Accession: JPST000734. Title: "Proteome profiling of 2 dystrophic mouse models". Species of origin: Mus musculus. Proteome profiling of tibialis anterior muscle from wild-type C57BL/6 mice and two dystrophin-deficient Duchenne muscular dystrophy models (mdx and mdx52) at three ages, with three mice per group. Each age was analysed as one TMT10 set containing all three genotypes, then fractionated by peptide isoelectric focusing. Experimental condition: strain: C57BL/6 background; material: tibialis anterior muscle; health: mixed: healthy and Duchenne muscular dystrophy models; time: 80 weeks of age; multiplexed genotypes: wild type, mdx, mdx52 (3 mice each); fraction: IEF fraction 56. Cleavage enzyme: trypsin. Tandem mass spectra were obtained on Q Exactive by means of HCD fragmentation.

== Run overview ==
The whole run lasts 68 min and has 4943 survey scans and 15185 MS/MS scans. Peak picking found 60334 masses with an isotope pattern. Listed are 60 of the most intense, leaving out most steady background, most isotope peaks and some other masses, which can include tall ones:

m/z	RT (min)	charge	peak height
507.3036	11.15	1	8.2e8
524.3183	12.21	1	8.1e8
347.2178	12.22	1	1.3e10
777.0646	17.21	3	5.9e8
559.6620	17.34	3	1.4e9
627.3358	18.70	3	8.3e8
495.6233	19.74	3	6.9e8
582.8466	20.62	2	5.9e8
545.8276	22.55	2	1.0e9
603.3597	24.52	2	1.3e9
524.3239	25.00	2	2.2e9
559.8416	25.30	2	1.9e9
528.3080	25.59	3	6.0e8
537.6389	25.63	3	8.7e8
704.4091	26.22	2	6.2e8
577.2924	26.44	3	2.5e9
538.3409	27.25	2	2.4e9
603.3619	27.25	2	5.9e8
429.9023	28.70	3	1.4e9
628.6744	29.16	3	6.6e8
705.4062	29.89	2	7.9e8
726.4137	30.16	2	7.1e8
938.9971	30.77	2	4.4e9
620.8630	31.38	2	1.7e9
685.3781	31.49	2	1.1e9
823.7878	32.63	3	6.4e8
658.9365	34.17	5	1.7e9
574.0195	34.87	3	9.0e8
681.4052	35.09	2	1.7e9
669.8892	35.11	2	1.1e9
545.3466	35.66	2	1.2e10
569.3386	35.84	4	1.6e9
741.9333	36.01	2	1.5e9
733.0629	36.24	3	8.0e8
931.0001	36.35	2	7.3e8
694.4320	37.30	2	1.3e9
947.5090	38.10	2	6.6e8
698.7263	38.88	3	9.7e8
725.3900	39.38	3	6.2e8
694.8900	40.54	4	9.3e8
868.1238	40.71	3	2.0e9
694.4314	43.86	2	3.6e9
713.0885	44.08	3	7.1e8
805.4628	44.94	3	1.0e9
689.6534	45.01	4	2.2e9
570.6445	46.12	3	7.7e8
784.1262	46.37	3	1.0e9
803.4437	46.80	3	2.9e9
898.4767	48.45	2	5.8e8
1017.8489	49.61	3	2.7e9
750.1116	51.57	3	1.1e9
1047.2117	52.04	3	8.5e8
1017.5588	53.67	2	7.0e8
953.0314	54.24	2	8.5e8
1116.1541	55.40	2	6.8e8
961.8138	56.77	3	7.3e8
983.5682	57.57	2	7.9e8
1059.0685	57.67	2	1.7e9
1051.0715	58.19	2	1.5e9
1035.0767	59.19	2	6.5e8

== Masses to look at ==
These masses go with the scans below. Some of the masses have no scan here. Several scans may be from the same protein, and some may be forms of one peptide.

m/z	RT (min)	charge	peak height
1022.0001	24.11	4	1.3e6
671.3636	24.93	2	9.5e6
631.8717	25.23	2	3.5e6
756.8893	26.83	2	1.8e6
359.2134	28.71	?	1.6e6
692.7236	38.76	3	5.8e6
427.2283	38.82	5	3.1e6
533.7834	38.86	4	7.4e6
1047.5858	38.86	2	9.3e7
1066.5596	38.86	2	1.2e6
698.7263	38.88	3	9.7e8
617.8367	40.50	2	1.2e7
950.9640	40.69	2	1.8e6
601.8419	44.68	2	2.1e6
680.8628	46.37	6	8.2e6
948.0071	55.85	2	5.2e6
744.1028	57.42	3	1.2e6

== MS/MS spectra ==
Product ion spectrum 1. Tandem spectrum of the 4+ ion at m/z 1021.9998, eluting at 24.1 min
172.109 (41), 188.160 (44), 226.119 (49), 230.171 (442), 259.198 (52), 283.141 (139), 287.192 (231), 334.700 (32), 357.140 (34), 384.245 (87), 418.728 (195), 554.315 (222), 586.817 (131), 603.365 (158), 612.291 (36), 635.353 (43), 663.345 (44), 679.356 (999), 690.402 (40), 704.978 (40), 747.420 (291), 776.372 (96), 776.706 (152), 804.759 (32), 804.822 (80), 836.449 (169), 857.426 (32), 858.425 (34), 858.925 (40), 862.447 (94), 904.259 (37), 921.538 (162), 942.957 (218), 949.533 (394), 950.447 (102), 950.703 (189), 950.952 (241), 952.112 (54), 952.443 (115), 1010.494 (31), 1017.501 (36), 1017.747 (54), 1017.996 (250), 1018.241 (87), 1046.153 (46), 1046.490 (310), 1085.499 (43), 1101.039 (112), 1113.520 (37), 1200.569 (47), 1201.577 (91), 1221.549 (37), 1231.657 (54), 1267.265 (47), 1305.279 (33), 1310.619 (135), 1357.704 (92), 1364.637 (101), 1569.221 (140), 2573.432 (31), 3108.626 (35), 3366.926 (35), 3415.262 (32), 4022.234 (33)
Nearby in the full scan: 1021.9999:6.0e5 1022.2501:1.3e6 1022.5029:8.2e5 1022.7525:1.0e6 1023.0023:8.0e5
Top hit: [TMT6plex]-GPP[Oxidation]GPQGLPGQP[Oxidation]GTAGEP[Oxidation]GRDGNPGSDGQPGRDGSP[Oxidation]GGK[TMT6plex] [very weak, 35%] or none of these [moderate, 65%]
Annotation: y12++ (679.36); cleaved tag (230.17); b8+ (949.53); y6+ (747.42); precursor-NH3++++ iso1 (1018.00); y38++++ iso2 (950.95); b1+ (287.19); b4+ (554.32); y18++ (942.96); y38++++ iso1 (950.70); b7+ (836.45); a8+ (921.54); y4+ (603.37); int. GPQ (283.14); y10++ (586.82); y28+++ iso1 (952.44); b21++ (1101.04); y38++++ (950.45); b27++ (1364.64); y7+ (862.45); y12+ (1357.70); precursor-NH3++++ iso2 (1018.24); b2+ (384.25); y28+++ (952.11); b11+ (1231.66); precursor-NH3++++ (1017.75); a1+ (259.20); int. PQ (226.12); y31+++ (1046.15); y5+ (690.40); b33+++ (1113.52); precursor-H2O++++ (1017.50); int. GEP[Oxidation]G (357.14); y16++ (857.43)

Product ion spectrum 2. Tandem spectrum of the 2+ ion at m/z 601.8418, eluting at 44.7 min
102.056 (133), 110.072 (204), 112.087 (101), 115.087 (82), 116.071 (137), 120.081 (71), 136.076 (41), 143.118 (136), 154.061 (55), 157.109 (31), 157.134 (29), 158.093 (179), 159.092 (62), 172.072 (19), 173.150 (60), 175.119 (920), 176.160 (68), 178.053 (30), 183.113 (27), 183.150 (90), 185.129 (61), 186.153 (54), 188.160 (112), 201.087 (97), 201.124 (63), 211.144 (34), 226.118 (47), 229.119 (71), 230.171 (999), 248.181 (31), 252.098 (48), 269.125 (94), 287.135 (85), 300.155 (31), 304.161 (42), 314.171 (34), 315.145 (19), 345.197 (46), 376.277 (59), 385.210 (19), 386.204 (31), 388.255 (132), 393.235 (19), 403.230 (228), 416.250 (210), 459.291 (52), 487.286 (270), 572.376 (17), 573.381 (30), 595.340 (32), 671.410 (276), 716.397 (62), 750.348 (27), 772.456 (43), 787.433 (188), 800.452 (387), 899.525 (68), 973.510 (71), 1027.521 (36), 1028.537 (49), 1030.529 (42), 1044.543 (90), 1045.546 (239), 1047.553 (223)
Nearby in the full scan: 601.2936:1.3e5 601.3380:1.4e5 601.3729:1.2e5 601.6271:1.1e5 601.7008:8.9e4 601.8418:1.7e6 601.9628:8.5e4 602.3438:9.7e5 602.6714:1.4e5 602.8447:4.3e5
Top hit: [TMT6plex]-WALAEVER [very strong, 99%]
Annotation: cleaved tag (230.17); y1+ (175.12); b5+ (800.45); b4+ (671.41); b2+ (487.29); y3+ (403.23); b1+ (416.25); y7+ (787.43); y1-NH3+ (158.09); imm. E (102.06); a1+ (388.26); imm. R-NH3 (112.09); int. AE (201.09); y2-NH3+ (287.14); int. EV (229.12); b6+ (899.53); int. EV-CO (201.12); y6+ (716.40); imm. W (159.09); int. AL (185.13); a2+ (459.29); a5+ (772.46); y2+ (304.16); int. LAE (314.17); int. AEV (300.16); y1-H2O+ (157.11); y3-NH3+ (386.20); int. AL-CO (157.13); int. ALAE (385.21); a3+ (572.38)

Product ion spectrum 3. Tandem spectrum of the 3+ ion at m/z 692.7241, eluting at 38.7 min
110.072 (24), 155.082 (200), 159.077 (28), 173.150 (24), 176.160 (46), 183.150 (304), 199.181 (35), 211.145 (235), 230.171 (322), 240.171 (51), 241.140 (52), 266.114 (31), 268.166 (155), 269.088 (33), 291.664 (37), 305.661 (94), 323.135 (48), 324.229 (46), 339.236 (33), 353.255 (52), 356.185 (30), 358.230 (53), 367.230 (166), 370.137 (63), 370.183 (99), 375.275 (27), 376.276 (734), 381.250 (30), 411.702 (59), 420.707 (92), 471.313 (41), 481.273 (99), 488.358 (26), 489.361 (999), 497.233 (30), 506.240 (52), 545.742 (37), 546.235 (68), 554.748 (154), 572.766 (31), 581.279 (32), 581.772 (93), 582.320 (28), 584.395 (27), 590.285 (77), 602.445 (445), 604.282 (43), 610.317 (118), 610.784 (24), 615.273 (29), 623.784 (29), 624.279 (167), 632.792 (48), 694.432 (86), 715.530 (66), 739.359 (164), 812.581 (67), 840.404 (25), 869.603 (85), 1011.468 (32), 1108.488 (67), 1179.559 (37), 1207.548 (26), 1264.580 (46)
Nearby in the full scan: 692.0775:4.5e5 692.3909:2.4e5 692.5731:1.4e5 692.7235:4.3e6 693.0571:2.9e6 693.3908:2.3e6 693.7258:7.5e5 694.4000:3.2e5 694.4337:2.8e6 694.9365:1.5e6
Top hit: no confident match

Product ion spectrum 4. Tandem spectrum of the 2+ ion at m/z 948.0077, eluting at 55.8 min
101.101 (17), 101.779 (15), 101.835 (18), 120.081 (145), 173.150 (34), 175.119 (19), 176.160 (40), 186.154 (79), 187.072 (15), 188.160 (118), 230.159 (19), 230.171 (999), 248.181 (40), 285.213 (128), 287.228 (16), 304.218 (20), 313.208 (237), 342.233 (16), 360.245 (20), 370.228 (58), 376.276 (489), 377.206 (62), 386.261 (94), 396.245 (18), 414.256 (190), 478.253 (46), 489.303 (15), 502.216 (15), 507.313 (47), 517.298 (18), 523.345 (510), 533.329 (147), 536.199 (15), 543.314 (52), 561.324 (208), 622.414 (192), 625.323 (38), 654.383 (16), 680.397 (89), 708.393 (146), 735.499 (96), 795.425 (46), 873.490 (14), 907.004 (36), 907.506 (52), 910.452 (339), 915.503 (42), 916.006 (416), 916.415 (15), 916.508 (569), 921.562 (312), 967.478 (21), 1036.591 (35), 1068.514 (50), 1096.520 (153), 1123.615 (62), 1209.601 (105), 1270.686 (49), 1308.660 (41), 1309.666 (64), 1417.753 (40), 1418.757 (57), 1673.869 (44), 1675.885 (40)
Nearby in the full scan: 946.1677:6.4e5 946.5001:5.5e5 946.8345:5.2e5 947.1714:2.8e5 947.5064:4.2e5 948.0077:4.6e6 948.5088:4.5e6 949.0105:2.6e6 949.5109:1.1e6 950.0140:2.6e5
Top hit: [TMT6plex]-M[Oxidation]TFFSDGELVFK[TMT6plex] [very strong, 99%]
Annotation: cleaved tag (230.17); precursor-CH4SO++ iso1 (916.51); y2+ (523.35); y1+ (376.28); precursor-CH4SO++ (916.01); b6-CH4SO+ (910.45); y6+ (921.56); b3-CH4SO+ (561.32); y3+ (622.41); b2-CH4SO+ (414.26); b8-CH4SO+ (1096.52); b4-CH4SO+ (708.39); imm. F (120.08); b9-CH4SO+ (1209.60); y4+ (735.50); b10-CH4SO+ iso1 (1309.67); b1+ (377.21); y8+ (1123.62); y10+ iso1 (1418.76); y9+ (1270.69); b5-CH4SO+ (795.43); b2+ (478.25); b10-CH4SO+ (1308.66); y10+ (1417.75); b3+ (625.32); y7+ (1036.59); b7-CH4SO+ (967.48)

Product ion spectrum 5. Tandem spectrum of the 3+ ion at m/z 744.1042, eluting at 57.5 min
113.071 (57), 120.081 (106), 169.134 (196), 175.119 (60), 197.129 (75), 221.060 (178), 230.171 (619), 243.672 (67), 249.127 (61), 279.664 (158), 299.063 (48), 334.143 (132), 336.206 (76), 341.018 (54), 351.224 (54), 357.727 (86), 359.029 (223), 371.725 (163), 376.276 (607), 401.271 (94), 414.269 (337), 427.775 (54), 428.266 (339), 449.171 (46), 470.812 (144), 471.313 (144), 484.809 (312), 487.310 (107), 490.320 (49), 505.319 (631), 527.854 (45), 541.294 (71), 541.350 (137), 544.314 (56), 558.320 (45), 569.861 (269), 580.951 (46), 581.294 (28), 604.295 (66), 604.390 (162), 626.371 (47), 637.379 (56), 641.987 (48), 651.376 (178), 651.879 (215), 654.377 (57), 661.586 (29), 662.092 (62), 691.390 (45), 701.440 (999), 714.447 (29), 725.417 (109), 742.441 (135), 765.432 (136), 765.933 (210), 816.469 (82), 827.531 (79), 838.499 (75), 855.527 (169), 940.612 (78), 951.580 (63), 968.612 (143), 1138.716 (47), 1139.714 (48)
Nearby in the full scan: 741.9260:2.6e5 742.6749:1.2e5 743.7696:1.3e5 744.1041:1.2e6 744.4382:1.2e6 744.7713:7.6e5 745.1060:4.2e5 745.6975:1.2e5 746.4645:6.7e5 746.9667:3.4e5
Top hit: [TMT6plex]-GRDLAILLGM[Dioxidation]LDPVEK[TMT6plex] [strong, 90%]
Annotation: y4+ (701.44); y2+ (505.32); cleaved tag (230.17); y1+ (376.28); b6++ (428.27); b7++ (484.81); b9++ (569.86); b10++ iso1 (651.88); b12++ iso1 (765.93); int. PV-CO (169.13); int. GM[Dioxidation] (221.06); b10++ (651.38); b6+ (855.53); b5++ (371.73); y3+ (604.39); b3++ (279.66); b7+ (968.61); b8++ (541.35); b12++ (765.43); b5+ (742.44); int. LGM[Dioxidation] (334.14); b5-NH3+ (725.42); y2-H2O+ (487.31); y5+ (816.47); a6+ (827.53); a7+ (940.61); b4++ (336.21); b6-NH3+ (838.50); int. PV (197.13); b3-NH3+ (541.29); b7-NH3+ (951.58); b4-NH3+ (654.38); y4++ (351.22); b9+ iso1 (1139.71); b9+ (1138.72); int. GM[Dioxidation]LD (449.17); b3+ (558.32); a5+ (714.45)

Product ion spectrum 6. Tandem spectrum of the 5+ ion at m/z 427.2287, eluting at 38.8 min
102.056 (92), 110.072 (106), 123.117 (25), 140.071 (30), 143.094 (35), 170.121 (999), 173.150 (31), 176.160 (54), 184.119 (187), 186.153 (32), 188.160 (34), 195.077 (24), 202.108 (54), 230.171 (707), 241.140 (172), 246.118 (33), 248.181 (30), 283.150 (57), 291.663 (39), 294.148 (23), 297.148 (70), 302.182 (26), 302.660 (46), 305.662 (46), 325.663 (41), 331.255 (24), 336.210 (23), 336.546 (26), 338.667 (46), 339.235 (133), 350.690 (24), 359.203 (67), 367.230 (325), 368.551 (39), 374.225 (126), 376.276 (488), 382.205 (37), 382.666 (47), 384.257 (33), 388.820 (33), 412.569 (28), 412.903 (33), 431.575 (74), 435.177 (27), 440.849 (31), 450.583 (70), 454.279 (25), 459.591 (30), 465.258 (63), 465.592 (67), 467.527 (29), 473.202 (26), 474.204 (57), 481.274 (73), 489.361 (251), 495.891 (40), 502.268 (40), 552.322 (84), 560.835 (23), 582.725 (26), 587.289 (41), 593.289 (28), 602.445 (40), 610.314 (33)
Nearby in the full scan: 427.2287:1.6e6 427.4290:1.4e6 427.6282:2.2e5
Top hit: [TMT6plex]-HNEETGDNVGPLIIK[TMT6plex] with a calcium ion in place of two protons (+37.947 Da) (unlocalised) [strong, 90%]
Annotation: cleaved tag (230.17); y1+ (376.28); b1+ (367.23); y2+ (489.36); b1++ (184.12); b2++ (241.14); a1+ (339.24); imm. H (110.07); imm. E (102.06); b2+ (481.27); b3-NH3++ (297.15); b3++ (305.66); y3+ (602.45); b3+ (610.31); b3-NH3+ (593.29); b8++ (582.73)

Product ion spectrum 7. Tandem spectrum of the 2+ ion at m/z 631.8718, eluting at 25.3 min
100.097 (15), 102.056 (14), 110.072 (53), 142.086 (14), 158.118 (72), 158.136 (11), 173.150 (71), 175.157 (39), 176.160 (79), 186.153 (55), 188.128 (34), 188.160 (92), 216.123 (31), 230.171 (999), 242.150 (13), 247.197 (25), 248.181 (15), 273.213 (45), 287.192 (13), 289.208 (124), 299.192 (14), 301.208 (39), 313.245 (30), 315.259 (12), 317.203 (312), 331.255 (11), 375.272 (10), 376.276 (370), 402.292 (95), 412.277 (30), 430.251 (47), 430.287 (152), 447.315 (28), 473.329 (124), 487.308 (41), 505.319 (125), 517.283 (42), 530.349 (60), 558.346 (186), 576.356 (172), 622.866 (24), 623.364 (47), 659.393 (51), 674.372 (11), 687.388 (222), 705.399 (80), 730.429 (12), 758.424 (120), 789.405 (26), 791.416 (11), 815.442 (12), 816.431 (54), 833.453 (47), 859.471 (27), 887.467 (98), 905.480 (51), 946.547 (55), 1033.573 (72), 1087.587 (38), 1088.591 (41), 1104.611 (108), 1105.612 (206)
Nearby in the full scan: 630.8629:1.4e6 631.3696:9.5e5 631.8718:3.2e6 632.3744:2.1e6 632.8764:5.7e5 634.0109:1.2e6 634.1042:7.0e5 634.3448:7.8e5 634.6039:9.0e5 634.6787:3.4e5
Top hit: [TMT6plex]-SLQEAEK[TMT6plex] [weak, 50%] or [TMT6plex]-SIQEAEK[TMT6plex] [weak, 50%]
I/L variants: identical fragment masses.
Annotation (top candidate): cleaved tag (230.17); y1+ (376.28); b1+ (317.20); b4+ (687.39); b3+ (558.35); y3+ (576.36); b2+ (430.29); y2+ (505.32); a1+ (289.21); b5+ (758.42); b6+ (887.47); a2+ (402.29); y4+ (705.40); a3+ (530.35); y6+ (946.55); y5-NH3+ (816.43); a4+ (659.39); precursor-NH3++ (623.36); y5+ (833.45); y2-H2O+ (487.31); b2-H2O+ (412.28); a6+ (859.47); precursor-H2O++ (622.87); imm. E (102.06); int. LQ (242.15); y5-H2O+ (815.44); a5+ (730.43)

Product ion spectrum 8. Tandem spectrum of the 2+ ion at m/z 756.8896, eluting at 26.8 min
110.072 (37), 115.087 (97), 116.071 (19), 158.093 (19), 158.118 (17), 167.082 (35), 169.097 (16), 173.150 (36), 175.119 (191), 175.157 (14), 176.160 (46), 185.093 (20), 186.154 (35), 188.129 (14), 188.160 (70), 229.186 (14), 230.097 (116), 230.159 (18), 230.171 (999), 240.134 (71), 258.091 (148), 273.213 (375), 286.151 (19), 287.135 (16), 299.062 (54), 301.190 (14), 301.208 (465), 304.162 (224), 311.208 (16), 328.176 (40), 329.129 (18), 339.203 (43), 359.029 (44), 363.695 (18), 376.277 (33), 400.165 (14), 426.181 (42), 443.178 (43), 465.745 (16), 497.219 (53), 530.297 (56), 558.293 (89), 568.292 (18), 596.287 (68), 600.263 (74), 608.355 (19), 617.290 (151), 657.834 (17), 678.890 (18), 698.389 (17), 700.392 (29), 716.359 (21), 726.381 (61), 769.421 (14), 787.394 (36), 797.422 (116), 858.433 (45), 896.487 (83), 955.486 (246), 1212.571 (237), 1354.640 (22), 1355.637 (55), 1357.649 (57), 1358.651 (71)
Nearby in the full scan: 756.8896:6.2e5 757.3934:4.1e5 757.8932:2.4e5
Top hit: [TMT6plex]-APC[Carbamidomethyl]PAAVPSEER [very strong, 99%]
Annotation: cleaved tag (230.17); b1+ (301.21); a1+ (273.21); y9+ (955.49); y11+ (1212.57); y2+ (304.16); y1+ (175.12); y5+ (617.29); int. PC[Carbamidomethyl] (258.09); b6+ (797.42); int. PC[Carbamidomethyl]-CO (230.10); b3+ (558.29); b7+ (896.49); y5-NH3+ (600.26); int. PAA (240.13); int. PC[Carbamidomethyl]PAAV (596.29); b5+ (726.38); a3+ (530.30); int. PC[Carbamidomethyl]PAA (497.22); y8+ (858.43); int. PSEE (443.18); int. PAAV (339.20); int. PC[Carbamidomethyl]PA (426.18); y7+ (787.39); int. PS-H2O (167.08); y6+ (716.36); int. PS (185.09); y2-H2O+ (286.15); y1-NH3+ (158.09); int. C[Carbamidomethyl]PA (329.13); a5+ (698.39); y2-NH3+ (287.14); int. PA (169.10); int. C[Carbamidomethyl]PAA (400.17); a6+ (769.42)

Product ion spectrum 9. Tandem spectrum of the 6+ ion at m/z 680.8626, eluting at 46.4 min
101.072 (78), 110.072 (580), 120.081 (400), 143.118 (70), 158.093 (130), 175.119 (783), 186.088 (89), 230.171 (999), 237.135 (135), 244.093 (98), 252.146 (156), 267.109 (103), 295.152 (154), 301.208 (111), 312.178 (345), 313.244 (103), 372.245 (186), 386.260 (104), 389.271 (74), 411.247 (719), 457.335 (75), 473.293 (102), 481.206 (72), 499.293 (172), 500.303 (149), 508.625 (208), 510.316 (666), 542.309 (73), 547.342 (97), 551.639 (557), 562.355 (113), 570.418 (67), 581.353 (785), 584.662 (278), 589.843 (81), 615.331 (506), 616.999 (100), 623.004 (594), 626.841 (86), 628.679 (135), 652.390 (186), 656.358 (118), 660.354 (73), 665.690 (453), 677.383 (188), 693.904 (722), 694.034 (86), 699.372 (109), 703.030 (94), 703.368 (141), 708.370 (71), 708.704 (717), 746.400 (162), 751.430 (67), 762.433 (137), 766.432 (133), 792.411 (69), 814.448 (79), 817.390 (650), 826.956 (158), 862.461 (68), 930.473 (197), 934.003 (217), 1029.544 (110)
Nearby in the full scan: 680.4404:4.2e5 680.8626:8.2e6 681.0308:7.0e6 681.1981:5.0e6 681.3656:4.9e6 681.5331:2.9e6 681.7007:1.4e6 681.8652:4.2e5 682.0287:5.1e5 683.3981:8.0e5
Top hit: [TMT6plex]-AAQDSDLVK[TMT6plex]HEVDQELTDGFK[TMT6plex]N[Deamidated]GQNAAVVHR [moderate, 70%] or [TMT6plex]-AAQDSDLVK[TMT6plex]HEVDQELTDGFK[TMT6plex]NGQ[Deamidated]NAAVVHR [very weak, 15%] or none of these [very weak, 15%]
Annotation (top candidate): cleaved tag (230.17); y5+ (581.35); y1+ (175.12); b9++ (693.90); y3+ (411.25); b15+++ (708.70); y4+ (510.32); b6+ (817.39); b13+++ (623.00); imm. H (110.07); b11+++ (551.64); b4+ (615.33); b14+++ (665.69); imm. F (120.08); y2+ (312.18); b12+++ (584.66); b13++ (934.00); b10+++ (508.63); b7+ (930.47); int. DGFK[TMT6plex] (677.38); y6+ (652.39); b2+ (372.25); b16+++ (746.40); b11++ (826.96); y2-NH3+ (295.15); b3+ (500.30); b10++ (762.43); int. VH (237.14); y7+ (766.43); y1-NH3+ (158.09); int. GFK[TMT6plex] (562.36); b1+ (301.21); b8+ (1029.54); int. HE (267.11); int. K[TMT6plex]N[Deamidated] (473.29); int. QD (244.09); int. GQ (186.09); y13++ (814.45); imm. Q (101.07); int. VK[TMT6plex] (457.34); int. HEVD (481.21); int. LVK[TMT6plex] (570.42)

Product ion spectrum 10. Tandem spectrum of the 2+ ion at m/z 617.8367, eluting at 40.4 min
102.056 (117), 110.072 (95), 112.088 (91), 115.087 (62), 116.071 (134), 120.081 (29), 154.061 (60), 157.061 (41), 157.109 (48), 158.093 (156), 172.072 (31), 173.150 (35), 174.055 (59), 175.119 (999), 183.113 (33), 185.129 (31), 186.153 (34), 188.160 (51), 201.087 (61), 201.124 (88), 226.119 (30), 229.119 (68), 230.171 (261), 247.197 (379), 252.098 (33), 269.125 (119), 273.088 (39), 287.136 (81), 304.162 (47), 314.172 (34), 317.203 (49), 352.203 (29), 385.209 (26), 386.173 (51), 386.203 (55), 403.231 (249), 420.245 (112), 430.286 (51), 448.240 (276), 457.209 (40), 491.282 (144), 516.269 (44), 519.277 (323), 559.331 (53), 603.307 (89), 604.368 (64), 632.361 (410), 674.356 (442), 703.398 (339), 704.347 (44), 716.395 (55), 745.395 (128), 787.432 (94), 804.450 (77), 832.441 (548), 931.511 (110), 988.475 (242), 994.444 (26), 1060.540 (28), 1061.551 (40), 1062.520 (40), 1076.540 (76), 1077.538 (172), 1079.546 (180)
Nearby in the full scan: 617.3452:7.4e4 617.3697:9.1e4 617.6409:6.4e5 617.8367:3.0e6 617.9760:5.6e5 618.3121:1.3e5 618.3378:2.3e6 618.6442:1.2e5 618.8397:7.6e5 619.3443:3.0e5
Against scan 2, this peptide measures about 31.99 Da heavier. The peaks in common include scan 2's y1+, y2+, y3+, y6+ and y7+. Shifted by that mass: that scan's b1+ to 448.24, b2+ to 519.28, b4+ to 703.40, b5+ to 832.44, b6+ to 931.51.
Top hit: [TMT6plex]-W[Dioxidation]ALAEVER [strong, 90%]
Annotation: y1+ (175.12); b5+ (832.44); b3+ (632.36); b4+ (703.40); b2+ (519.28); b1+ (448.24); cleaved tag (230.17); y3+ (403.23); y1-NH3+ (158.09); a2+ (491.28); imm. E (102.06); a1+ (420.25); b6+ (931.51); y7+ (787.43); imm. R-NH3 (112.09); y5+ (603.31); int. EV-CO (201.12); y2-NH3+ (287.14); a5+ (804.45); int. EV (229.12); a3+ (604.37); int. AE (201.09); y3-NH3+ (386.20); y6+ (716.40); y1-H2O+ (157.11); y2+ (304.16); int. LAE (314.17); int. AL (185.13); int. ALAE (385.21)

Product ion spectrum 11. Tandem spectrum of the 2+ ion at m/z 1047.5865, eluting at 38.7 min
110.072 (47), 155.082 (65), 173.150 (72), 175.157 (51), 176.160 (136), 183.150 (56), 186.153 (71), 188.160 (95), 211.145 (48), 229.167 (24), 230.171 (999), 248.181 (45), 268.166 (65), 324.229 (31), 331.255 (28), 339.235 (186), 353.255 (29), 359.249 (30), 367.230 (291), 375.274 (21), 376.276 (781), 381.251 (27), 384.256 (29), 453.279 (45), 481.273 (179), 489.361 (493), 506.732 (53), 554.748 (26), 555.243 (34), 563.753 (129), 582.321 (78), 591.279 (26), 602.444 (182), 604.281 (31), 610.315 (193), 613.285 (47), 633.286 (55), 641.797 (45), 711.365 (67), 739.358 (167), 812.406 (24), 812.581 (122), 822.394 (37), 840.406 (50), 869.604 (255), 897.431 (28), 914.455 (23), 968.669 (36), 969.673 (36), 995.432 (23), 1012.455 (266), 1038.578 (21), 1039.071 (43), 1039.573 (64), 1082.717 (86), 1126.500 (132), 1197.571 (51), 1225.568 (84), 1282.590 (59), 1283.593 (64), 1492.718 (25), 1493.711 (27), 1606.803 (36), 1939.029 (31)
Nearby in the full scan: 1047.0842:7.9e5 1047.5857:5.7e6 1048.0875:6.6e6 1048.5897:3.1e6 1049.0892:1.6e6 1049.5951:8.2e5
Against scan 6, this peptide measures about 37.95 Da lighter. Shared peaks include that scan's b1+, b2+, b3+, y1+, y2+ and y3+. Moved by the same mass, divided by the ion's charge: scan 6's b8++ to 563.75.
Top hit: [TMT6plex]-HNEETGDNVGPLIIK[TMT6plex] [very strong, 99%]
Annotation: cleaved tag (230.17); y1+ (376.28); y2+ (489.36); b1+ (367.23); b7+ (1012.46); y6+ (869.60); b3+ (610.32); a1+ (339.24); y3+ (602.44); b2+ (481.27); b4+ (739.36); b8+ (1126.50); b8++ (563.75); y5+ (812.58); y8+ (1082.72); b9+ (1225.57); a3+ (582.32); a4+ (711.37); int. GP (155.08); int. GPL (268.17); b10+ iso1 (1283.59); precursor-NH3++ iso1 (1039.57); b10+ (1282.59); int. PL-CO (183.15); b10-NH3++ (633.29); b7++ (506.73); a9+ (1197.57); b5+ (840.41); int. PL (211.15); imm. H (110.07); b9++ (613.29); a2+ (453.28); b10++ (641.80); precursor-NH3++ (1039.07); b5-H2O+ (822.39); y7+ iso1 (969.67); y7+ (968.67); b8-NH3++ (555.24); b9-H2O++ (604.28); int. PLI (324.23); y1-NH3+ (359.25); b6+ (897.43); b12+ iso1 (1493.71); int. GPLI (381.25); b8-H2O++ (554.75); b12+ (1492.72); a5+ (812.41); b7-NH3+ (995.43); precursor-H2O++ (1038.58)

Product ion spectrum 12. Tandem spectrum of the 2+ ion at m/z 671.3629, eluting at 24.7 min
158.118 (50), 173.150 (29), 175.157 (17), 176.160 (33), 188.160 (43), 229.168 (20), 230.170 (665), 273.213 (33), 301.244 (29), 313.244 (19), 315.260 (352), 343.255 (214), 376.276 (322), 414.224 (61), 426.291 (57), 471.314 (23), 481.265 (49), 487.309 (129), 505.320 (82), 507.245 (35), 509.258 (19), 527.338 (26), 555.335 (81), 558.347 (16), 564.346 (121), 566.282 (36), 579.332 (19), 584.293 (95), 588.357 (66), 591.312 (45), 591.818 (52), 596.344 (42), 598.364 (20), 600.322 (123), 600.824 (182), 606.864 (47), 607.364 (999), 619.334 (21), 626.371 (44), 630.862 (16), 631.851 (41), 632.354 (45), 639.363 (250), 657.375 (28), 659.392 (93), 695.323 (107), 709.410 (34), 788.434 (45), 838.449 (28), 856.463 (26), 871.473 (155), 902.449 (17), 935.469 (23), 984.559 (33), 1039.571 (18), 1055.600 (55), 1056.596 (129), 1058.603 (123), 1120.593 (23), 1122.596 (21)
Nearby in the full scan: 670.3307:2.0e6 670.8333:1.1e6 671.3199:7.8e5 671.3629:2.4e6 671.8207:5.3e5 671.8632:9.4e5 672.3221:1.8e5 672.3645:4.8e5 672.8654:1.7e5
Top hit: [TMT6plex]-IM[Oxidation]EAM[Oxidation]EK[TMT6plex] [strong, 95%]
Annotation: cleaved tag (230.17); a1+ (315.26); y1+ (376.28); precursor-CH4SO++ (639.36); b1+ (343.26); y2-H2O+ (487.31); y4-CH4SO+ (659.39); y2+ (505.32); b3-CH4SO+ (555.34); y3-CH4SO+ (588.36); b2-CH4SO+ (426.29); y5-CH4SO+ (788.43); b4-CH4SO+ (626.37); y6-CH4SO+ (935.47); b3+ (619.33); b6-CH4SO+ (902.45)

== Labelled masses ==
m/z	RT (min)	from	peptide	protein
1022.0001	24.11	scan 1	[TMT6plex]-GPP[Oxidation]GPQGLPGQP[Oxidation]GTAGEP[Oxidation]GRDGNPGSDGQPGRDGSP[Oxidation]GGK[TMT6plex] (only a guess)	Col3a1, if the peptide is right
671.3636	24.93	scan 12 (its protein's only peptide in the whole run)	[TMT6plex]-IM[Oxidation]EAM[Oxidation]EK[TMT6plex]	Pin4 (rests on one peptide)
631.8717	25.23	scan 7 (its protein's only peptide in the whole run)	[TMT6plex]-SLQEAEK[TMT6plex] (I or L uncertain)	Txndc16 (or a close relative) (rests on one peptide)
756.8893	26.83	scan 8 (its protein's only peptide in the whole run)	[TMT6plex]-APC[Carbamidomethyl]PAAVPSEER	Ppcdc (rests on one peptide)
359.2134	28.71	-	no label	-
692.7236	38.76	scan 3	no label	-
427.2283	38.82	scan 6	[TMT6plex]-HNEETGDNVGPLIIK[TMT6plex] and a calcium ion in place of two protons (+37.947 Da), position not fixed by the fragments	Cisd1
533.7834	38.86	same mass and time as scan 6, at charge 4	[TMT6plex]-HNEETGDNVGPLIIK[TMT6plex] with a calcium ion in place of two protons (+37.947 Da) (unlocalised)	Cisd1
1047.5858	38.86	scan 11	[TMT6plex]-HNEETGDNVGPLIIK[TMT6plex]	Cisd1
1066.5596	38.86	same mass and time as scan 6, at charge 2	[TMT6plex]-HNEETGDNVGPLIIK[TMT6plex] + a calcium ion in place of two protons (+37.947 Da) (site open)	Cisd1
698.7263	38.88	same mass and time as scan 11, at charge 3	[TMT6plex]-HNEETGDNVGPLIIK[TMT6plex]	Cisd1
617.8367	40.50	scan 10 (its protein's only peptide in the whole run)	[TMT6plex]-W[Dioxidation]ALAEVER	Lama5 (rests on one peptide)
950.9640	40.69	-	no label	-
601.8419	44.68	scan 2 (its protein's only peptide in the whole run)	[TMT6plex]-WALAEVER	Lama5 (rests on one peptide)
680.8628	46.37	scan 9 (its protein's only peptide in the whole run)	[TMT6plex]-AAQDSDLVK[TMT6plex]HEVDQELTDGFK[TMT6plex]N[Deamidated]GQNAAVVHR (uncertain)	Tor1aip1 (rests on one peptide)
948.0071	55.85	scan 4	[TMT6plex]-M[Oxidation]TFFSDGELVFK[TMT6plex]	Srl
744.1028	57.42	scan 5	[TMT6plex]-GRDLAILLGM[Dioxidation]LDPVEK[TMT6plex]	Prdx6